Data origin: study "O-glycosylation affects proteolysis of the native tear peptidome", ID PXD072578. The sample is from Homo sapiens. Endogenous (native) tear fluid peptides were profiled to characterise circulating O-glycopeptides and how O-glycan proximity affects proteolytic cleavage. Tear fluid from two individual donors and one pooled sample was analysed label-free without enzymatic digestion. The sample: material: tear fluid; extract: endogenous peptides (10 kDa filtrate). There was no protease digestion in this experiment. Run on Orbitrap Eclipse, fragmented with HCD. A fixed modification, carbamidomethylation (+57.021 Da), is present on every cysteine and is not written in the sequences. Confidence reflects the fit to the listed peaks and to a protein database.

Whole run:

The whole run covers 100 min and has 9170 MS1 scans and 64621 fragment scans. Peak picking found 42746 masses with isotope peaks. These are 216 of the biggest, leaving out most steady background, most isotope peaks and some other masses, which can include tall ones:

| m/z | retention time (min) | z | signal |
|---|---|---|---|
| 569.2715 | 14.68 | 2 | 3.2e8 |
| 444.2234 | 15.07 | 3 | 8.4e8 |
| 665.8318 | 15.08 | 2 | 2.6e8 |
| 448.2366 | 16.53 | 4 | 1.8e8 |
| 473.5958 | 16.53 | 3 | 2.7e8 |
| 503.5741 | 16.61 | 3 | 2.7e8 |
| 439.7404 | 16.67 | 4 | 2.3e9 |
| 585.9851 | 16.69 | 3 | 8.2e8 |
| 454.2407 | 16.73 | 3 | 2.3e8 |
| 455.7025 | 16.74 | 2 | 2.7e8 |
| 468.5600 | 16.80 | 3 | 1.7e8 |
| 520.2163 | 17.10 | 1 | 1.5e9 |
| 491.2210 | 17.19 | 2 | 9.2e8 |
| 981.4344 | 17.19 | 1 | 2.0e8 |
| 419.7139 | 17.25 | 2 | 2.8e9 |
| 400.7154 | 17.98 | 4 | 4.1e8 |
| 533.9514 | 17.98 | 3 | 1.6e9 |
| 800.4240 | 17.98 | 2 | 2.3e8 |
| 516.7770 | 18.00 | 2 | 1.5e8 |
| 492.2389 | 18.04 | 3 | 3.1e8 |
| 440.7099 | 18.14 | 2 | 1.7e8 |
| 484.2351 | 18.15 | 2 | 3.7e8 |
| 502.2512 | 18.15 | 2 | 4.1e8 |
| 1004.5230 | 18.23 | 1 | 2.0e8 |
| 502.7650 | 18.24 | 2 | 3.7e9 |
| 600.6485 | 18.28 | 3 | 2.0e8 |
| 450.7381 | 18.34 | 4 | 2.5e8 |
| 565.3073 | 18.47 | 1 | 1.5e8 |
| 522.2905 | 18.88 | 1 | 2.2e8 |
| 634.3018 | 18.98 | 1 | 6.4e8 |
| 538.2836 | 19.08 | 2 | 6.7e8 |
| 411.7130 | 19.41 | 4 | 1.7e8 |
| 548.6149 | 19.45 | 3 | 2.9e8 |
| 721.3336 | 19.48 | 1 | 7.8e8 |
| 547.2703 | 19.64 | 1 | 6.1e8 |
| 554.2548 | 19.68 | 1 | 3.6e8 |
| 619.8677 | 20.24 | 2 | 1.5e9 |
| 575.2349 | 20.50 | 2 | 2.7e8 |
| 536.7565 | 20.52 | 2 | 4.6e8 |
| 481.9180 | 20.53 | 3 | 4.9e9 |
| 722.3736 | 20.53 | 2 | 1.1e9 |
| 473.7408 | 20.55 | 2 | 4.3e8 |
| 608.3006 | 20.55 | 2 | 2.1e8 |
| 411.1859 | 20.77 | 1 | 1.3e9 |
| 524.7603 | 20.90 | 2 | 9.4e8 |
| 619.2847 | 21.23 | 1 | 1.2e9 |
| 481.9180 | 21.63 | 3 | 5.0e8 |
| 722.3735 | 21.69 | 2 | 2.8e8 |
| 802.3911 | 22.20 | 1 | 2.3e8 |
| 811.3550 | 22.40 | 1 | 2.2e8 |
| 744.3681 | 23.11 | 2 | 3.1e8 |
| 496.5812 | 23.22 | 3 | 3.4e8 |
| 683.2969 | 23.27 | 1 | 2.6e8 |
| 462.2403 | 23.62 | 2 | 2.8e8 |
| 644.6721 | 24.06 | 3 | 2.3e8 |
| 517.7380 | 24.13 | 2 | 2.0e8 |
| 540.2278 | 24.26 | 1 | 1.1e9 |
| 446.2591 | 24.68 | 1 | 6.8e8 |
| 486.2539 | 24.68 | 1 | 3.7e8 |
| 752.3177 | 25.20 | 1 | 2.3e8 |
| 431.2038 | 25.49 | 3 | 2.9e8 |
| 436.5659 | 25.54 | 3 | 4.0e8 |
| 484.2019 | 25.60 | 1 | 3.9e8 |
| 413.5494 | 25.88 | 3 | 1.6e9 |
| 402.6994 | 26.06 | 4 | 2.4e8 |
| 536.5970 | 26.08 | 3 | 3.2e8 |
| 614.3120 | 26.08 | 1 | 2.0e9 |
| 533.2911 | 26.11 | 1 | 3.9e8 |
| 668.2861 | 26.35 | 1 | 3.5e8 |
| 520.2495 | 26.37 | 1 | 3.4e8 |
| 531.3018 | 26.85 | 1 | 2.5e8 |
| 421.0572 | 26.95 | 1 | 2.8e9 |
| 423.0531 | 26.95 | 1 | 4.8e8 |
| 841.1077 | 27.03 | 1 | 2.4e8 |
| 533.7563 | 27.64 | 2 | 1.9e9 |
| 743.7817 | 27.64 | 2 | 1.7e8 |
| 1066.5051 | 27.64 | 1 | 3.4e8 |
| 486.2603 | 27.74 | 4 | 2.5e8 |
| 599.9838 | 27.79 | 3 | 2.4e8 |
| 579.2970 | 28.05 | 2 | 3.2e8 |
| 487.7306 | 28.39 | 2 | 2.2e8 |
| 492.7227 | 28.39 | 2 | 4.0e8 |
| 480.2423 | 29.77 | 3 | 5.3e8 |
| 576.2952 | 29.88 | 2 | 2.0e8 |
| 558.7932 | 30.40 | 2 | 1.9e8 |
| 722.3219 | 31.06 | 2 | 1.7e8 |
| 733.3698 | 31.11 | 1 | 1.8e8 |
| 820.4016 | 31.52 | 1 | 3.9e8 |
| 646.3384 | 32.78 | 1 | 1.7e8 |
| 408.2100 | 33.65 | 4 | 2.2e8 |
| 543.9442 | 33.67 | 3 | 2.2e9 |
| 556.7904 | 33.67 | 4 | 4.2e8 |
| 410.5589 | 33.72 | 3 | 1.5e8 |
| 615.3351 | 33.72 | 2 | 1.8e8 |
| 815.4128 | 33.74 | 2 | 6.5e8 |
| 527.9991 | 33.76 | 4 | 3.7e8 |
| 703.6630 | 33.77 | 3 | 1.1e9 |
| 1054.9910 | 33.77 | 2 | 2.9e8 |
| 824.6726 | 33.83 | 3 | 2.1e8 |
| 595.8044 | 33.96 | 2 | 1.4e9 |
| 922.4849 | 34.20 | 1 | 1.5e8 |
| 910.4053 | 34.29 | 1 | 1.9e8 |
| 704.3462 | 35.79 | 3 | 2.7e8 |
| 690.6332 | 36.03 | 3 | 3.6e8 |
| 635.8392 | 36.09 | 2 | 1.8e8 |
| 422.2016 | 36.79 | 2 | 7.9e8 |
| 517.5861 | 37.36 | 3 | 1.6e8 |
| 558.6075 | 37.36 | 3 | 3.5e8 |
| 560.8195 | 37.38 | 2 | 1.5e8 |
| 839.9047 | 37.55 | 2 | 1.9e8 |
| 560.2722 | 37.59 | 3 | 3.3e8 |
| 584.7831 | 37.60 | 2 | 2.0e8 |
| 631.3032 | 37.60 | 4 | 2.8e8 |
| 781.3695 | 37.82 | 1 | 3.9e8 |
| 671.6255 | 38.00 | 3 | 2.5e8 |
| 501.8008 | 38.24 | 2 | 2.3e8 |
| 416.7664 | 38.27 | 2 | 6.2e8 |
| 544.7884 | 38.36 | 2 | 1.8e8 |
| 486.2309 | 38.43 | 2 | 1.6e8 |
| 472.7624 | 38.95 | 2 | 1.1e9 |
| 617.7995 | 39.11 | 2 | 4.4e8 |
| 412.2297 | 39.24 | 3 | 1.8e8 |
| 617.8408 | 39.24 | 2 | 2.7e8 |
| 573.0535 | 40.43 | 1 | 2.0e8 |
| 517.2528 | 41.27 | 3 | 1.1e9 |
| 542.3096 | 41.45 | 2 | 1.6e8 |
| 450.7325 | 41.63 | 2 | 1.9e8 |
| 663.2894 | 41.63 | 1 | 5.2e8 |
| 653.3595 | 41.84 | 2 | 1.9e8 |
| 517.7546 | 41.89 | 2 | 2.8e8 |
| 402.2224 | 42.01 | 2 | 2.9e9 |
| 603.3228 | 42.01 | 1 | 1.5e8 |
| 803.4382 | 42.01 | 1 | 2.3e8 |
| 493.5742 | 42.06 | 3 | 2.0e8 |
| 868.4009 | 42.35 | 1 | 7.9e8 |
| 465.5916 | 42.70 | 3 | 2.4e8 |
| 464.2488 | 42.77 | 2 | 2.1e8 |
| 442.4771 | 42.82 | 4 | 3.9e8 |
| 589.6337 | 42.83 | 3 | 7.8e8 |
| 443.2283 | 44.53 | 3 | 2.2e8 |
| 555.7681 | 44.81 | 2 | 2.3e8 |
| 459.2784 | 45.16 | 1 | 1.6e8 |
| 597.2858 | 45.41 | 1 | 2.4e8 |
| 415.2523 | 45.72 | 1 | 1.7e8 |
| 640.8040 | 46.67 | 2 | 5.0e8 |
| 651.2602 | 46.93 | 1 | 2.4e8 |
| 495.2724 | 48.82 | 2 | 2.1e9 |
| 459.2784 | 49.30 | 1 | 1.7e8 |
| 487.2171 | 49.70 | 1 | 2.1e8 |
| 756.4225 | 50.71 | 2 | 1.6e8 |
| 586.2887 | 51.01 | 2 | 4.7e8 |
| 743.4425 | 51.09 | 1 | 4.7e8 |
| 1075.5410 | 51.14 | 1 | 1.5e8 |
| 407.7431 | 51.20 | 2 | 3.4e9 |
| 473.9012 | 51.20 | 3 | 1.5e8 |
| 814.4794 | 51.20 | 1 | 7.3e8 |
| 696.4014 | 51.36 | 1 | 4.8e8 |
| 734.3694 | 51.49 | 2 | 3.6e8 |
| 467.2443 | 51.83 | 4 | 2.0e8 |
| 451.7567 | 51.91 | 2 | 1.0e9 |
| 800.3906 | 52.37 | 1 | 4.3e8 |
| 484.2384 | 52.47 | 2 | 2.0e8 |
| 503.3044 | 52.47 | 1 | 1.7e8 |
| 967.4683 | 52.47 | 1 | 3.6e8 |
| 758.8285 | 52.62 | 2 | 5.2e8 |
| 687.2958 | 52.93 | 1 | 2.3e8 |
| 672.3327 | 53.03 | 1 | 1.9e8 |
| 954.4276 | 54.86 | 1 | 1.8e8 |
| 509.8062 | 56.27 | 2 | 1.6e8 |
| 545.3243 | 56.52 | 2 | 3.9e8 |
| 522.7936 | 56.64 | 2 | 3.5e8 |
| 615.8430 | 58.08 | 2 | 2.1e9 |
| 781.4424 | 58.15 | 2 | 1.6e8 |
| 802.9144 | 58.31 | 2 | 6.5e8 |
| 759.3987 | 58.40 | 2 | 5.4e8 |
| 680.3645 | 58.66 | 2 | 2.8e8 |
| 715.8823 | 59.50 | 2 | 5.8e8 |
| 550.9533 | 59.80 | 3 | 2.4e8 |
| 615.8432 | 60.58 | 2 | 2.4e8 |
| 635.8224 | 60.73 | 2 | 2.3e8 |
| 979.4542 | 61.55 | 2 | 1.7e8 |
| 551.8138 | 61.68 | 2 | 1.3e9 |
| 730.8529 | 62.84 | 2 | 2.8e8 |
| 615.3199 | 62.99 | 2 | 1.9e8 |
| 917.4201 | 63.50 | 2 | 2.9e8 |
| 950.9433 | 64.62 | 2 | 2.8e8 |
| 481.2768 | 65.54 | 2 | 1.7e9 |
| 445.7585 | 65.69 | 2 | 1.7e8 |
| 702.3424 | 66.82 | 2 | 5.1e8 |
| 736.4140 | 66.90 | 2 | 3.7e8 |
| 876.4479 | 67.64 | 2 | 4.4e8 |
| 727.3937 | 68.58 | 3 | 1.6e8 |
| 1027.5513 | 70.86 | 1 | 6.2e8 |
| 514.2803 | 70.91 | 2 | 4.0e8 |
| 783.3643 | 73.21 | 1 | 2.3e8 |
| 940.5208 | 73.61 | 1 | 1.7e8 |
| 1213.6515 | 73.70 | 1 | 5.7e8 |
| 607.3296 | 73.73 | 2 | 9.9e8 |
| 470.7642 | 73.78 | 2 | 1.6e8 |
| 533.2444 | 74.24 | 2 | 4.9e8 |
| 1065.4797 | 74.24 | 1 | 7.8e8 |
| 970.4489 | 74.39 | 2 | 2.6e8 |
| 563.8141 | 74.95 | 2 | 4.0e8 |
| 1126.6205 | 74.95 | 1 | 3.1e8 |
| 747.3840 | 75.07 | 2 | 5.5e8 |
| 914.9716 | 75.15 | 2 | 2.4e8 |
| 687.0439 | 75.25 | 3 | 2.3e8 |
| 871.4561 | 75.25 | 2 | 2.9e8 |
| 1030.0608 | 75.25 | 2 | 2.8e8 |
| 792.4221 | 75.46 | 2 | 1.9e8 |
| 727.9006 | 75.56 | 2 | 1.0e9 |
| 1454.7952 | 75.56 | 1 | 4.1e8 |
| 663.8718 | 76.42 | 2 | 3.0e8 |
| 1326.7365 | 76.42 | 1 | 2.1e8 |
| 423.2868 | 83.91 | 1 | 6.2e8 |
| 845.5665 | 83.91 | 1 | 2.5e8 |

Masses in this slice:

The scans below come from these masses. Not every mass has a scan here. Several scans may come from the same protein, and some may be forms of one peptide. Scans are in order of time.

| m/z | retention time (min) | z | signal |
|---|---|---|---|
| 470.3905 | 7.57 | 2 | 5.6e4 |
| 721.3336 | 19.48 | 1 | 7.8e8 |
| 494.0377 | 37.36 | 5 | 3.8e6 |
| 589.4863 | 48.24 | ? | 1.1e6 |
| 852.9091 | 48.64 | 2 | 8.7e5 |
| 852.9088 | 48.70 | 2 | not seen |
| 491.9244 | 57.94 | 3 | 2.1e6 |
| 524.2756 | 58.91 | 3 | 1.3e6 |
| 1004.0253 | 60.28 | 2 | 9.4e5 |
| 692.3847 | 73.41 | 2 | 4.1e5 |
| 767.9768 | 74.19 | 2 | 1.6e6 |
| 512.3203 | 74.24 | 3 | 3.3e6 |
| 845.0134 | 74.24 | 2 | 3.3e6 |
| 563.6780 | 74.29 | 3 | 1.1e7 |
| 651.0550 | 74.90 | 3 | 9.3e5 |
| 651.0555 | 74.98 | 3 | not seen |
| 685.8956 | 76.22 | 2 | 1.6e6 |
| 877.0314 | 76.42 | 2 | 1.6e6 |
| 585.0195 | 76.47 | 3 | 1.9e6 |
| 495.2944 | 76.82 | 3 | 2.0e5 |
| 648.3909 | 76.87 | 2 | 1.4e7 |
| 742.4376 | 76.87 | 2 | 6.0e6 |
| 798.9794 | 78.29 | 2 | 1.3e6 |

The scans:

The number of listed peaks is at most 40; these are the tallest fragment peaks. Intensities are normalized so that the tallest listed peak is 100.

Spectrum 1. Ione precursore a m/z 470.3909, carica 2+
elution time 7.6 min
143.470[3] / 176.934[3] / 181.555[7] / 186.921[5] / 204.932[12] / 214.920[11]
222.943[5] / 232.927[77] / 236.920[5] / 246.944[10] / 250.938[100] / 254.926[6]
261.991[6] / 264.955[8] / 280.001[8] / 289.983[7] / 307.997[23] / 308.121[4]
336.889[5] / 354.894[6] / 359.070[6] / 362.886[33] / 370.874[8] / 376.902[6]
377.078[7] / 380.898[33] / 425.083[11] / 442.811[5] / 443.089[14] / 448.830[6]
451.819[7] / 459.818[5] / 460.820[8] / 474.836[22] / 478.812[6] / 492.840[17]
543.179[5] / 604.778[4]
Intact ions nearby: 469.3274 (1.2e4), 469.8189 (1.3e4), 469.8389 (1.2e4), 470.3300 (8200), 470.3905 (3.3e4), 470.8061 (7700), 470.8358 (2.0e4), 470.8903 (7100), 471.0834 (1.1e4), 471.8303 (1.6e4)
Proposed peptide: no confident match

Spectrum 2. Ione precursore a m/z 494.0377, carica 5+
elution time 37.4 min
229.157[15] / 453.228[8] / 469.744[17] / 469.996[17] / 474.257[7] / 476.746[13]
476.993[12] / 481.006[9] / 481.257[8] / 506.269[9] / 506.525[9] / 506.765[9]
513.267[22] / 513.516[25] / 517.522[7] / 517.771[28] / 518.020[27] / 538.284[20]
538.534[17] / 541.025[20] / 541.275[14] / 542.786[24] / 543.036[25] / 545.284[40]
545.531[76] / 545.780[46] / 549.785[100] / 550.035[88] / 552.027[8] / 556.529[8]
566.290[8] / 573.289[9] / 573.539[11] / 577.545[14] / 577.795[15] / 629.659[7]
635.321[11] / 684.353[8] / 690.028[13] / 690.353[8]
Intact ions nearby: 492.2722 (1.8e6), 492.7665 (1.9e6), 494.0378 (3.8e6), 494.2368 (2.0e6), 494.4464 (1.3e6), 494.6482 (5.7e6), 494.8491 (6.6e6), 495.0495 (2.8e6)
Proposed peptide: not identified

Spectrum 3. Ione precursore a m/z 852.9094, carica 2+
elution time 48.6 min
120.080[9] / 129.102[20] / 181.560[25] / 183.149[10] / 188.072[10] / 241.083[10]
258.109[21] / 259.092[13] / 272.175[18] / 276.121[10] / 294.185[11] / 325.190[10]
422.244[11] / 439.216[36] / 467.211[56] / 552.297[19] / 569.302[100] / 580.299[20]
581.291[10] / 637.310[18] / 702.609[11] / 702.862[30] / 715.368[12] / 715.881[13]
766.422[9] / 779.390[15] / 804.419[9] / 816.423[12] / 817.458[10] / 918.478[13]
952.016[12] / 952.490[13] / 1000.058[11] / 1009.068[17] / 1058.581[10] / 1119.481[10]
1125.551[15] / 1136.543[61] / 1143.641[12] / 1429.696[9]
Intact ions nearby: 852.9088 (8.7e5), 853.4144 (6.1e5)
Proposed peptide: [-17.0265]-QAFHLGKCPNPPVQE (very likely, 90%)
From: Apolipoprotein D (APOD, P05090)
Ion assignments:
569.302  y5+
1136.543  b10+
467.211  b4+
439.216  a4+
258.109  y2-H2O+
580.299  b5+
552.297  a5+
637.310  b6+
779.390  b14++
1125.551  y10+
259.092  y2-NH3+
715.368  b13++
422.244  internal PPVQ
294.185  internal PPV
325.190  internal PVQ
276.121  y2+
120.080  immonium F
1429.696  b13+

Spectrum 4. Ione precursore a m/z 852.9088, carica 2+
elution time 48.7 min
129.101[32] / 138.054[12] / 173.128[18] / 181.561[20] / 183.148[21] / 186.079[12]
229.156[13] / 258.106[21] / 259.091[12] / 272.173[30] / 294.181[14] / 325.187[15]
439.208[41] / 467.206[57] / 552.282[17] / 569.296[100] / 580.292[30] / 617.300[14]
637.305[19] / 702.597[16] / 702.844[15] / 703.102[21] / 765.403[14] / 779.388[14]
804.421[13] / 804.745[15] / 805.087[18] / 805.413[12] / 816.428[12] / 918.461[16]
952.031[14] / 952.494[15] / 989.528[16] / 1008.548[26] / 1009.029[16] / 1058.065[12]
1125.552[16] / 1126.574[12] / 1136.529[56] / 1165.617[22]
The same precursor as scan 3 and at about the same time. Recurring here: scan 3's b4+, b5+, b6+, b10+, b14++, y5+ and y10+.
Proposed peptide: [-17.0265]-QAFHLGKCPNPPVQE (near certain, 99%)
From: Apolipoprotein D (APOD, P05090)
Ion assignments:
569.296  y5+
467.206  b4+
1136.529  b10+
439.208  a4+
580.292  b5+
258.106  y2-H2O+
637.305  b6+
1125.552  y10+
325.187  internal PVQ
779.388  b14++
617.300  b11++
765.403  b7+
294.181  internal PPV
259.091  y2-NH3+

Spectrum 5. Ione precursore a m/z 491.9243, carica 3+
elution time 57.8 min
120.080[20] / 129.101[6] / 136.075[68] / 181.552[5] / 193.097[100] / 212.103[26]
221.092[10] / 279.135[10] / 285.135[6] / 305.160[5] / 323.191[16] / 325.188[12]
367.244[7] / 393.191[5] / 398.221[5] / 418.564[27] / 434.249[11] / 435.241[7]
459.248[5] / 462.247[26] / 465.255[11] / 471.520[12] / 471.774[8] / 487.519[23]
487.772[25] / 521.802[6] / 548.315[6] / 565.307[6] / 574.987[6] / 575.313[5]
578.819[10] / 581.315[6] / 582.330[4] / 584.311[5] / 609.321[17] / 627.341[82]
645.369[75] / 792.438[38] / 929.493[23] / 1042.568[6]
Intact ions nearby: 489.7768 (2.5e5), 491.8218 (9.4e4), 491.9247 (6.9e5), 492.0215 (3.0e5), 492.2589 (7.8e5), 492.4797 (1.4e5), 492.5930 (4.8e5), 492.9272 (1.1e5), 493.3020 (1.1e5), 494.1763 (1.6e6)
Proposed peptide: GYPNLHFPLRPY (near certain, 99%)
From: Opiorphin prepropeptide (OPRPN, Q99935)
Ion assignments:
193.097  a2+
627.341  y10++
645.369  y5+
136.075  immonium Y
792.438  y6+
418.564  y10+++
462.247  internal PNLH
212.103  internal PN
929.493  y7+
120.080  immonium F
323.191  y5++
325.188  internal PNL
465.255  y7++
221.092  b2+
279.135  y2+
578.819  y9++
367.244  internal PLR
435.241  y3+
285.135  internal HF
548.315  y4+
1042.568  y8+
521.802  y8++

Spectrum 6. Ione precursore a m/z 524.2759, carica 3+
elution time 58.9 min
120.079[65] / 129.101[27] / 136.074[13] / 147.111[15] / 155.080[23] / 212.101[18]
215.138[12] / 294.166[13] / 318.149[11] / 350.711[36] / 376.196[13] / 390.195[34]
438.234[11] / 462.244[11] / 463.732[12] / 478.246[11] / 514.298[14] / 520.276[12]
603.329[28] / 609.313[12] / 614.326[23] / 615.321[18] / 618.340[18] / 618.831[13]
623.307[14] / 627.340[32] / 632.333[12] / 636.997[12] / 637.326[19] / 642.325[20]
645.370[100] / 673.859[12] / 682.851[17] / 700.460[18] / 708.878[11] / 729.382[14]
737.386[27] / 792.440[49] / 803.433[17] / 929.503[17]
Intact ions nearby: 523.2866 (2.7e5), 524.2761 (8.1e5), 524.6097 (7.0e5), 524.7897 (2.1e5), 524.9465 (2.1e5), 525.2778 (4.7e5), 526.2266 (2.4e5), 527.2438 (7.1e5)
Relative to scan 5, this peptide measures about 97.05 Da heavier. The peaks in common include scan 5's y5+, y6+, y7+ and y10++. Shifted by that mass: scan 5's b2+ to 318.149 (b3+ here).
Proposed peptide: PGYPNLHFPLRPY (near certain, 99%)
From: Opiorphin prepropeptide (OPRPN, Q99935)
Ion assignments:
645.370  y5+
120.079  immonium F
792.440  y6+
390.195  b7++
627.340  y10++
737.386  y12++
155.080  b2+
614.326  a6+
642.325  b6+
212.101  internal PN
929.503  y7+
136.074  immonium Y
618.831  y10-NH3++
463.732  b8++
609.313  internal PNLHF
462.244  internal PNLH
318.149  b3+
708.878  y11++

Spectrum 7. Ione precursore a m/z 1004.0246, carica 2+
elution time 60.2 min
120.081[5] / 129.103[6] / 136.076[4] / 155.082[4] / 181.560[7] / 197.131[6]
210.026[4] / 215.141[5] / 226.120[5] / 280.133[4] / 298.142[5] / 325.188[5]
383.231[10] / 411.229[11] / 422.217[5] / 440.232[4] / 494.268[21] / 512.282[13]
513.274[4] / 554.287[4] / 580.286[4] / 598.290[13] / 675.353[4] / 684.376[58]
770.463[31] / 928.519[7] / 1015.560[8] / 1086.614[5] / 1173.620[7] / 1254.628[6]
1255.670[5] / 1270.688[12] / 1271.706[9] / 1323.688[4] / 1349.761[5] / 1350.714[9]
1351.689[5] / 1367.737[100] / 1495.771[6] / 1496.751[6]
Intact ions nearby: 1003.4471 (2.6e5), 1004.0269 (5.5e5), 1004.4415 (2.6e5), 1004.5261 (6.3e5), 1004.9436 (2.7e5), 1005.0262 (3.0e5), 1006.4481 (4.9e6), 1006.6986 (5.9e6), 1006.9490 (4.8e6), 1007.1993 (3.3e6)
Proposed peptide: [-17.0265]-QSVLTQPPSASGTPGQRVTI (very likely, 90%)
From: Immunoglobulin lambda variable 1-44 (IGLV1-44, P01699) (or a close relative)
Ion assignments:
1367.737  y14+
684.376  y14++
770.463  y7+
494.268  b5-H2O+
512.282  b5+
1270.688  y13+
411.229  b4+
383.231  a4+
1350.714  y14-NH3+
1015.560  y10+
1173.620  y12+
928.519  y9+
1495.771  y15+
1086.614  y11+
226.120  internal QP
215.141  y2-H2O+
298.142  b3+
280.133  b3-H2O+
155.082  internal PG
675.353  y14-H2O++

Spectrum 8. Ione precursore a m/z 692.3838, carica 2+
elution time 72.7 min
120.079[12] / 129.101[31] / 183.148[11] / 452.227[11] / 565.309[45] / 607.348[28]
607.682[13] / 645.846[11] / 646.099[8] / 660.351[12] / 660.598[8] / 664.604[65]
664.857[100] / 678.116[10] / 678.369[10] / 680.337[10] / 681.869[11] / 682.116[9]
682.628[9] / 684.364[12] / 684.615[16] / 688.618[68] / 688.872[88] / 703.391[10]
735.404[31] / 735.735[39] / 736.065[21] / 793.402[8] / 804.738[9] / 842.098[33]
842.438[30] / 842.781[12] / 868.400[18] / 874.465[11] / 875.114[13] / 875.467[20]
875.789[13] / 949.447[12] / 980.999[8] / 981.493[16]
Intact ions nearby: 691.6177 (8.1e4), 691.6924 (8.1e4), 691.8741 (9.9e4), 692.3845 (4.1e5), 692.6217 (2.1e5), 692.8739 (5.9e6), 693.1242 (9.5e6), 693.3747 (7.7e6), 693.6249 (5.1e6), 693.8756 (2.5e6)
Proposed peptide: unassigned

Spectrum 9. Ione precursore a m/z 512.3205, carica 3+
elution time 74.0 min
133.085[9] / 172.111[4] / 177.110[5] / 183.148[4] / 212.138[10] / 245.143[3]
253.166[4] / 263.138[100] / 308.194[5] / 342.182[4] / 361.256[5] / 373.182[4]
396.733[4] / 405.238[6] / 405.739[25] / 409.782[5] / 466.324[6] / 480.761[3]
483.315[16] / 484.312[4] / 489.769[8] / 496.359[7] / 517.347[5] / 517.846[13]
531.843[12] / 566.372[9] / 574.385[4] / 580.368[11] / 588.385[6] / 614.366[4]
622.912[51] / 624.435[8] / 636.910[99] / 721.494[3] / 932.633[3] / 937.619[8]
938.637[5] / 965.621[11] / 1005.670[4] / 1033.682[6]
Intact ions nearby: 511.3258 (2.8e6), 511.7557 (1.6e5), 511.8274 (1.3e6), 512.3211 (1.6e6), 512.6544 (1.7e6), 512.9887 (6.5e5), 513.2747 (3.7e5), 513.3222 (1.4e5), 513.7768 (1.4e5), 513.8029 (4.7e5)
Proposed peptide: IRILKPPFPPIPF (near certain, 99%)
From: Opiorphin prepropeptide (OPRPN, Q99935)
Ion assignments:
263.138  y2+
636.910  b11++
483.315  b8++
531.843  b9++
965.621  b8+
580.368  b10++
496.359  b4+
361.256  b6++
409.782  b7++
308.194  internal PPI
253.166  b2-NH3+
342.182  internal PPF

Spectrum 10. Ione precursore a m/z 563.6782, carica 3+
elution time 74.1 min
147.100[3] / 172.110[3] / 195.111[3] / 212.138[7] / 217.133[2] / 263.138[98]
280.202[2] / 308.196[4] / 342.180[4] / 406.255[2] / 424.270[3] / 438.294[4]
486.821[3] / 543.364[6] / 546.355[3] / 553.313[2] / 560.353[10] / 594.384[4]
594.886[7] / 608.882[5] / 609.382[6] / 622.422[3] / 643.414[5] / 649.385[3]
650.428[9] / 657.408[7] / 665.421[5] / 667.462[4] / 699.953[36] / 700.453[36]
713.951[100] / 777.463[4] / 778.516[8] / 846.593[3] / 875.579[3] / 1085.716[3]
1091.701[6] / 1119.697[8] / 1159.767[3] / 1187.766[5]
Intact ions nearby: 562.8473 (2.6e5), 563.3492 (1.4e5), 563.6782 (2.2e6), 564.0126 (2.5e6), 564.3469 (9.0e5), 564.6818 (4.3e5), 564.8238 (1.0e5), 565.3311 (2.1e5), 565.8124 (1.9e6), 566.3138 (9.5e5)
Compared with scan 9, the neutral mass is about 154.07 Da heavier. The peaks in common include scan 9's y2+. Shifted by that mass, divided by the ion's charge: that scan's b4+ to 650.428 (b6+ here), b6++ to 438.294 (b8++ here), b7++ to 486.821 (b9++ here), b8+ to 1119.697 (b10+ here), b8++ to 560.353 (b10++ here).
Proposed peptide: GPIRILKPPFPPIPF (near certain, 99%)
From: Opiorphin prepropeptide (OPRPN, Q99935)
Ion assignments:
713.951  b13++
263.138  y2+
560.353  b10++
650.428  b6+
1119.697  b10+
778.516  b7+
657.408  b12++
1091.701  a10+
609.382  b11++ 13C
608.882  b11++
308.196  internal PPI
342.180  internal PPF
438.294  b8++
424.270  b4+
486.821  b9++
195.111  internal PP
875.579  b8+
406.255  b4-H2O+

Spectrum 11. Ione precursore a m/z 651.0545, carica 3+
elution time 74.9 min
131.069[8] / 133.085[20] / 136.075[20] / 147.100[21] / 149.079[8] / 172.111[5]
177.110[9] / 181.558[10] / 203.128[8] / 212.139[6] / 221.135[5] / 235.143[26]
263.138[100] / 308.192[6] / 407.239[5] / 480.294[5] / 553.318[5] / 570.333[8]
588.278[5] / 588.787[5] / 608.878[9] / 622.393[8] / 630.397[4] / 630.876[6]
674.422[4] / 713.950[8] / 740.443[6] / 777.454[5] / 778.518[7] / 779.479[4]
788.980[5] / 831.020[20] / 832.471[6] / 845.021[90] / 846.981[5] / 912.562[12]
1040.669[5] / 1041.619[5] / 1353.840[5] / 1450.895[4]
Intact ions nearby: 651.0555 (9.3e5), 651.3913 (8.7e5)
Relative to scan 10, this peptide measures about 262.13 Da heavier. Moved by the same mass, divided by the ion's charge: that scan's b6+ to 912.562 (b8+ here), b7+ to 1040.669 (b9+ here), b13++ to 845.021 (b15++ here).
Proposed peptide: YVGPIRILKPPFPPIPF (very likely, 90%)
From: Opiorphin prepropeptide (OPRPN, Q99935)
Ion assignments:
263.138  b2+
845.021  b15++
235.143  a2+
136.075  immonium Y
912.562  b8+
608.878  b11-H2O++
570.333  y5+
1040.669  b9+
779.479  b14-H2O++

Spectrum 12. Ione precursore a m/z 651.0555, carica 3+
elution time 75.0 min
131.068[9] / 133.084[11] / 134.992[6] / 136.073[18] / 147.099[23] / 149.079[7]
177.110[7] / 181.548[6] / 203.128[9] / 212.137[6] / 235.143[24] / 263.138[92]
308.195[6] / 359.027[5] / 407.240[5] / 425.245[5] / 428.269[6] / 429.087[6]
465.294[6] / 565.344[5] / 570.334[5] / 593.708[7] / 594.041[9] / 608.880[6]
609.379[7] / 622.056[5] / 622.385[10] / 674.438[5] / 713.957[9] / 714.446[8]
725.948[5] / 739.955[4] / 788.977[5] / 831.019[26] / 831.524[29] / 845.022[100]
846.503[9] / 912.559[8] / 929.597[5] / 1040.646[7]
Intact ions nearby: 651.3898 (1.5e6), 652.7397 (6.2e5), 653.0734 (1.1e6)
The same precursor as scan 11 and at about the same time. Recurring here: that scan's b2+, b8+, b9+, b15++ and y5+.
Proposed peptide: YVGPIRILKPPFPPIPF (very likely, 90%)
From: Opiorphin prepropeptide (OPRPN, Q99935)
Ion assignments:
845.022  b15++
263.138  b2+
235.143  a2+
136.073  immonium Y
912.559  b8+
1040.646  b9+
609.379  b11-NH3++
608.880  b11-H2O++
308.195  internal PPI
570.334  y5+
739.955  b13++

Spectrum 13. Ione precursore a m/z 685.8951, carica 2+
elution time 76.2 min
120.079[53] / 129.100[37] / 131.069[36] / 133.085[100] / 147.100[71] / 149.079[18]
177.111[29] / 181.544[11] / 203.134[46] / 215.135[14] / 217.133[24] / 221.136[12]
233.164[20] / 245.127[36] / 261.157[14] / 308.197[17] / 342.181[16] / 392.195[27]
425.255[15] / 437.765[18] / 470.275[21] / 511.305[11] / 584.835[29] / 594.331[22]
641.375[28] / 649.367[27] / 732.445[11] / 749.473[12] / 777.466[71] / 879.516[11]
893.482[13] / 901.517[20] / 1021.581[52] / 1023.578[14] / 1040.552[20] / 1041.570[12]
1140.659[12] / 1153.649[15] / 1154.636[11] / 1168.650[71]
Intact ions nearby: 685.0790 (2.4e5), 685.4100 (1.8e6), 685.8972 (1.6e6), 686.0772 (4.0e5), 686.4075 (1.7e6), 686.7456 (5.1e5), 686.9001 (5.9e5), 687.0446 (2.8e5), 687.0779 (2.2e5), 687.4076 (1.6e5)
Proposed peptide: KPPFPPIPFFLA (near certain, 99%)
From: Opiorphin prepropeptide (OPRPN, Q99935)
Ion assignments:
777.466  b7+
1168.650  b10+
120.079  immonium F
1021.581  b9+
584.835  b10++
641.375  b11++
392.195  internal PFF
649.367  internal PPFPPI
594.331  y5+
470.275  b4+
901.517  y8+
437.765  b8++
308.197  internal PPI
342.181  internal PPF
749.473  a7+
1140.659  a10+
511.305  b9++

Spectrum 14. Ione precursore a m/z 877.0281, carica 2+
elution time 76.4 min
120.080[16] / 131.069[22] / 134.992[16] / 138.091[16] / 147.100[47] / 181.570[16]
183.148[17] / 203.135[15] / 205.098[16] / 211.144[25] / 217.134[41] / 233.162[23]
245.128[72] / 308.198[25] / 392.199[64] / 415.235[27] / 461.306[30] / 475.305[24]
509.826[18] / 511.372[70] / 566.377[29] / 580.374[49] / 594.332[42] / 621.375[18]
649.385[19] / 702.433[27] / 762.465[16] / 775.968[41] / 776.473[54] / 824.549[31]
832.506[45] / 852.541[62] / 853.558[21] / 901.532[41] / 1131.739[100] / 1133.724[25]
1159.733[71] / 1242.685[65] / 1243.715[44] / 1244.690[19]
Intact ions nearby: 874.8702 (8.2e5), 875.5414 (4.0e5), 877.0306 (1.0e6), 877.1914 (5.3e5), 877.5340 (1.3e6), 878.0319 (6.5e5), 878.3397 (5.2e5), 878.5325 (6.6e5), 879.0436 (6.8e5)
Relative to scan 13, this peptide measures about 382.27 Da heavier. The peaks in common include that scan's y5+ and y8+. Moved by the same mass, divided by the ion's charge: that scan's b4+ to 852.541 (b7+ here), b7+ to 1159.733 (b10+ here), b9++ to 702.433 (b12++ here), b10++ to 775.968 (b13++ here), b11++ to 832.506 (b14++ here).
Proposed peptide: RILKPPFPPIPFFLA (near certain, 99%)
From: Opiorphin prepropeptide (OPRPN, Q99935)
Ion assignments:
1131.739  a10+
1159.733  b10+
511.372  b4+
1242.685  y11+
392.199  internal PFF
852.541  b7+
776.473  b13++ 13C
580.374  b10++
832.506  b14++
594.332  y5+
775.968  b13++
901.532  y8+
824.549  a7+
702.433  b12++
308.198  internal PPI
475.305  b8++
120.080  immonium F

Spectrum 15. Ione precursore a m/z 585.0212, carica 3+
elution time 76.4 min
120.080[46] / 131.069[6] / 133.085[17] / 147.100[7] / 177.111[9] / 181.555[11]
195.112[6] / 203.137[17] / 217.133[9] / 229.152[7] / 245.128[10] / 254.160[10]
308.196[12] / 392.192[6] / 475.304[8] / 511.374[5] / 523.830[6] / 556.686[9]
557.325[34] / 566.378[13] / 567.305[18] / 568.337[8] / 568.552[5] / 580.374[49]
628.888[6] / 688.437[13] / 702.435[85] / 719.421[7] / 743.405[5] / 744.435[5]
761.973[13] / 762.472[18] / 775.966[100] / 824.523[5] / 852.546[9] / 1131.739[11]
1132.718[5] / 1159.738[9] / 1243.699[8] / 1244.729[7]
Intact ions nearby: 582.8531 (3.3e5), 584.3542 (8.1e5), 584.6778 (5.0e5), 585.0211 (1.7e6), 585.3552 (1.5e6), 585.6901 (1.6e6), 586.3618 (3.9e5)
Same neutral mass as scan 14, in a different charge state and at about the same time. Recurring here: scan 14's b4+, b7+, b8++, b10+, b10++, b12++ and b13++.
Proposed peptide: RILKPPFPPIPFFLA (near certain, 99%)
From: Opiorphin prepropeptide (OPRPN, Q99935)
Ion assignments:
775.966  b13++
702.435  b12++
580.374  b10++
120.080  immonium F
203.137  y2+
308.196  internal PPI
1131.739  a10+
245.128  internal PF
1159.738  b10+
852.546  b7+
217.133  internal PF-CO
475.304  b8++
523.830  b9++
195.112  internal PP
511.374  b4+

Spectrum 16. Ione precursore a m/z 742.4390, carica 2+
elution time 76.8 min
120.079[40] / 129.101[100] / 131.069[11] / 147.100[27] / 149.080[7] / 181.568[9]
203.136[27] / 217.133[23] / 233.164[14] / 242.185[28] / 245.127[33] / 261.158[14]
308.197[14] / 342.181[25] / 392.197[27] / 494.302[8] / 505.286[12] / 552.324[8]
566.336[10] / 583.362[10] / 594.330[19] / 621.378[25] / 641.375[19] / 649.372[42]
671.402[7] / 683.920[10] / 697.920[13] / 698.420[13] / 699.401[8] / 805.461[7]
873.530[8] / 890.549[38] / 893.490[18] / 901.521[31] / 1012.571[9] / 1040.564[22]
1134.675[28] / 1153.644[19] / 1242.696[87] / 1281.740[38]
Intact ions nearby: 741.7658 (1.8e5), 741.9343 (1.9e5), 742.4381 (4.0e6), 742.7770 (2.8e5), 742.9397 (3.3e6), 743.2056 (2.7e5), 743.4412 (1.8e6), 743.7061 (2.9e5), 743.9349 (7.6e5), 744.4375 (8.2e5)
Compared with scan 13, this peptide measures about 113.09 Da heavier. Shared peaks include scan 13's y5+ and y8+. Shifted by that mass, divided by the ion's charge: scan 13's b4+ to 583.362 (b5+ here), b7+ to 890.549 (b8+ here), b8++ to 494.302 (b9++ here), b9+ to 1134.675 (b10+ here), b10+ to 1281.740 (b11+ here).
Proposed peptide: LKPPFPPIPFFLA (near certain, 99%)
From: Opiorphin prepropeptide (OPRPN, Q99935)
Ion assignments:
1242.696  y11+
649.372  internal PPFPPI
120.079  immonium F
1281.740  b11+
890.549  b8+
245.127  internal PF
901.521  y8+
242.185  b2+
1134.675  b10+
203.136  y2+
392.197  internal PFF
342.181  internal PPF
217.133  internal PF-CO
641.375  b11++
594.330  y5+
233.164  internal FL-CO
308.197  internal PPI
261.158  internal FL
698.420  b12++ 13C
697.920  b12++
583.362  b5+
566.336  b5-NH3+
873.530  b8-NH3+
494.302  b9++

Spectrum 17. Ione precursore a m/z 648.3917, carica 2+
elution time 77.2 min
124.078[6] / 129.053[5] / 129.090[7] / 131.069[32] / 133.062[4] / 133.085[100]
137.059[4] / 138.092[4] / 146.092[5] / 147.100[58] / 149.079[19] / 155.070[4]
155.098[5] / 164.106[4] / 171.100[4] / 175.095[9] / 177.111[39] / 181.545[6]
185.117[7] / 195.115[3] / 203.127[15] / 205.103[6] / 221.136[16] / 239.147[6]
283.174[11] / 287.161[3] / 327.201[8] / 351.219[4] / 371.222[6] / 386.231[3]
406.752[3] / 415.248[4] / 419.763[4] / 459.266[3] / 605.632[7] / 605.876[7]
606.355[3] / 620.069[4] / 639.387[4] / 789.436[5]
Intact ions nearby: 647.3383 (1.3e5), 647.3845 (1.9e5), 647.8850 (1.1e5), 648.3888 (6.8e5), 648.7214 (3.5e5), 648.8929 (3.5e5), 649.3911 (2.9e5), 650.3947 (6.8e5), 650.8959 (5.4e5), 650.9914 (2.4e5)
Proposed peptide: no confident match

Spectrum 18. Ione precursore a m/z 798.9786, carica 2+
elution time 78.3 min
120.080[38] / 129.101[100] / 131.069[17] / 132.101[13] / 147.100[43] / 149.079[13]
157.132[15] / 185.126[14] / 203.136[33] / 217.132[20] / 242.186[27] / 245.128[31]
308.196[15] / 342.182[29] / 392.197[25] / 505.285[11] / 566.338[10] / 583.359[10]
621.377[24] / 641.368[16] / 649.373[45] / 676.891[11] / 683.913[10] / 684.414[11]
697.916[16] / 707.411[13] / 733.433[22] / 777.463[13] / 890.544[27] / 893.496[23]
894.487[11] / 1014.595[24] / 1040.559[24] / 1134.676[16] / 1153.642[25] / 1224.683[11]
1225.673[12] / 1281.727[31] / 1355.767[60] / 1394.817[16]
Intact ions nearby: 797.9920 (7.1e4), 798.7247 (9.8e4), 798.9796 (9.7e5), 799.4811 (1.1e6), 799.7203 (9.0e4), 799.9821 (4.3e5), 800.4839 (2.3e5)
Relative to scan 16, the neutral mass is about 113.08 Da heavier. The peaks in common include scan 16's b2+, b5+, b8+, b10+, b11+, b11++ and b12++. Shifted by that mass: that scan's y5+ to 707.411 (y6+ here), y8+ to 1014.595 (y9+ here), y11+ to 1355.767 (y12+ here).
Proposed peptide: LKPPFPPIPFFLAI (near certain, 99%)
From: Opiorphin prepropeptide (OPRPN, Q99935)
Ion assignments:
1355.767  y12+
120.080  immonium F
203.136  y2+
245.128  internal PF
1281.727  b11+
342.182  internal PPF
242.186  b2+
890.544  b8+
392.197  internal PFF
1014.595  y9+
733.433  b13++
217.132  internal PF-CO
1134.676  b10+
1394.817  b12+
641.368  b11++
697.916  b12++
308.196  internal PPI
185.126  y2-H2O+
707.411  y6+
777.463  b7+
132.101  y1+
566.338  b5-NH3+
583.359  b5+

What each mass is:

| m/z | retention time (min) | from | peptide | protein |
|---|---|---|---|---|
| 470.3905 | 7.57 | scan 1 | not assigned | - |
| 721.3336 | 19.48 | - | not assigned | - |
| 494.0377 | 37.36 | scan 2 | not assigned | - |
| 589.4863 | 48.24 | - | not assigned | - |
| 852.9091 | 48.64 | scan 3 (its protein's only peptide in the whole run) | [-17.0265]-QAFHLGKCPNPPVQE | APOD (rests on one peptide) |
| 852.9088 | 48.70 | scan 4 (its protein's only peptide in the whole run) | [-17.0265]-QAFHLGKCPNPPVQE | APOD (rests on one peptide) |
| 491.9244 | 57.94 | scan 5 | GYPNLHFPLRPY | OPRPN |
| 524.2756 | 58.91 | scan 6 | PGYPNLHFPLRPY | OPRPN |
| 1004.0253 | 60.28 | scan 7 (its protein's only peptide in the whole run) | [-17.0265]-QSVLTQPPSASGTPGQRVTI | IGLV1-44 (or a close relative) (rests on one peptide) |
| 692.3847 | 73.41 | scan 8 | not assigned | - |
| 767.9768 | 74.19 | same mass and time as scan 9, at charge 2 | IRILKPPFPPIPF | OPRPN |
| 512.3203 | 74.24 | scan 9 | IRILKPPFPPIPF | OPRPN |
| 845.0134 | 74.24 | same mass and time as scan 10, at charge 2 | GPIRILKPPFPPIPF | OPRPN |
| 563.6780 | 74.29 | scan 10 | GPIRILKPPFPPIPF | OPRPN |
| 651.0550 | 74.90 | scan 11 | YVGPIRILKPPFPPIPF | OPRPN |
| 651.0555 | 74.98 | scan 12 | YVGPIRILKPPFPPIPF | OPRPN |
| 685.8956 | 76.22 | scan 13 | KPPFPPIPFFLA | OPRPN |
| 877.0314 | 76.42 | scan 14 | RILKPPFPPIPFFLA | OPRPN |
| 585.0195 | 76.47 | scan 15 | RILKPPFPPIPFFLA | OPRPN |
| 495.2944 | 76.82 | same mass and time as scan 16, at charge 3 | LKPPFPPIPFFLA | OPRPN |
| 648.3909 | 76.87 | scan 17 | not assigned | - |
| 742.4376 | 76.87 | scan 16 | LKPPFPPIPFFLA | OPRPN |
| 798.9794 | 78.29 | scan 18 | LKPPFPPIPFFLAI | OPRPN |

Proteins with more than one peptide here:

- Scans 5, 6, 9, 10, 11, 12, 13, 14, 15, 16 and 18: 9 peptides of Opiorphin prepropeptide (OPRPN, Q99935). These scans cover residues 100-133 of its 248 residues.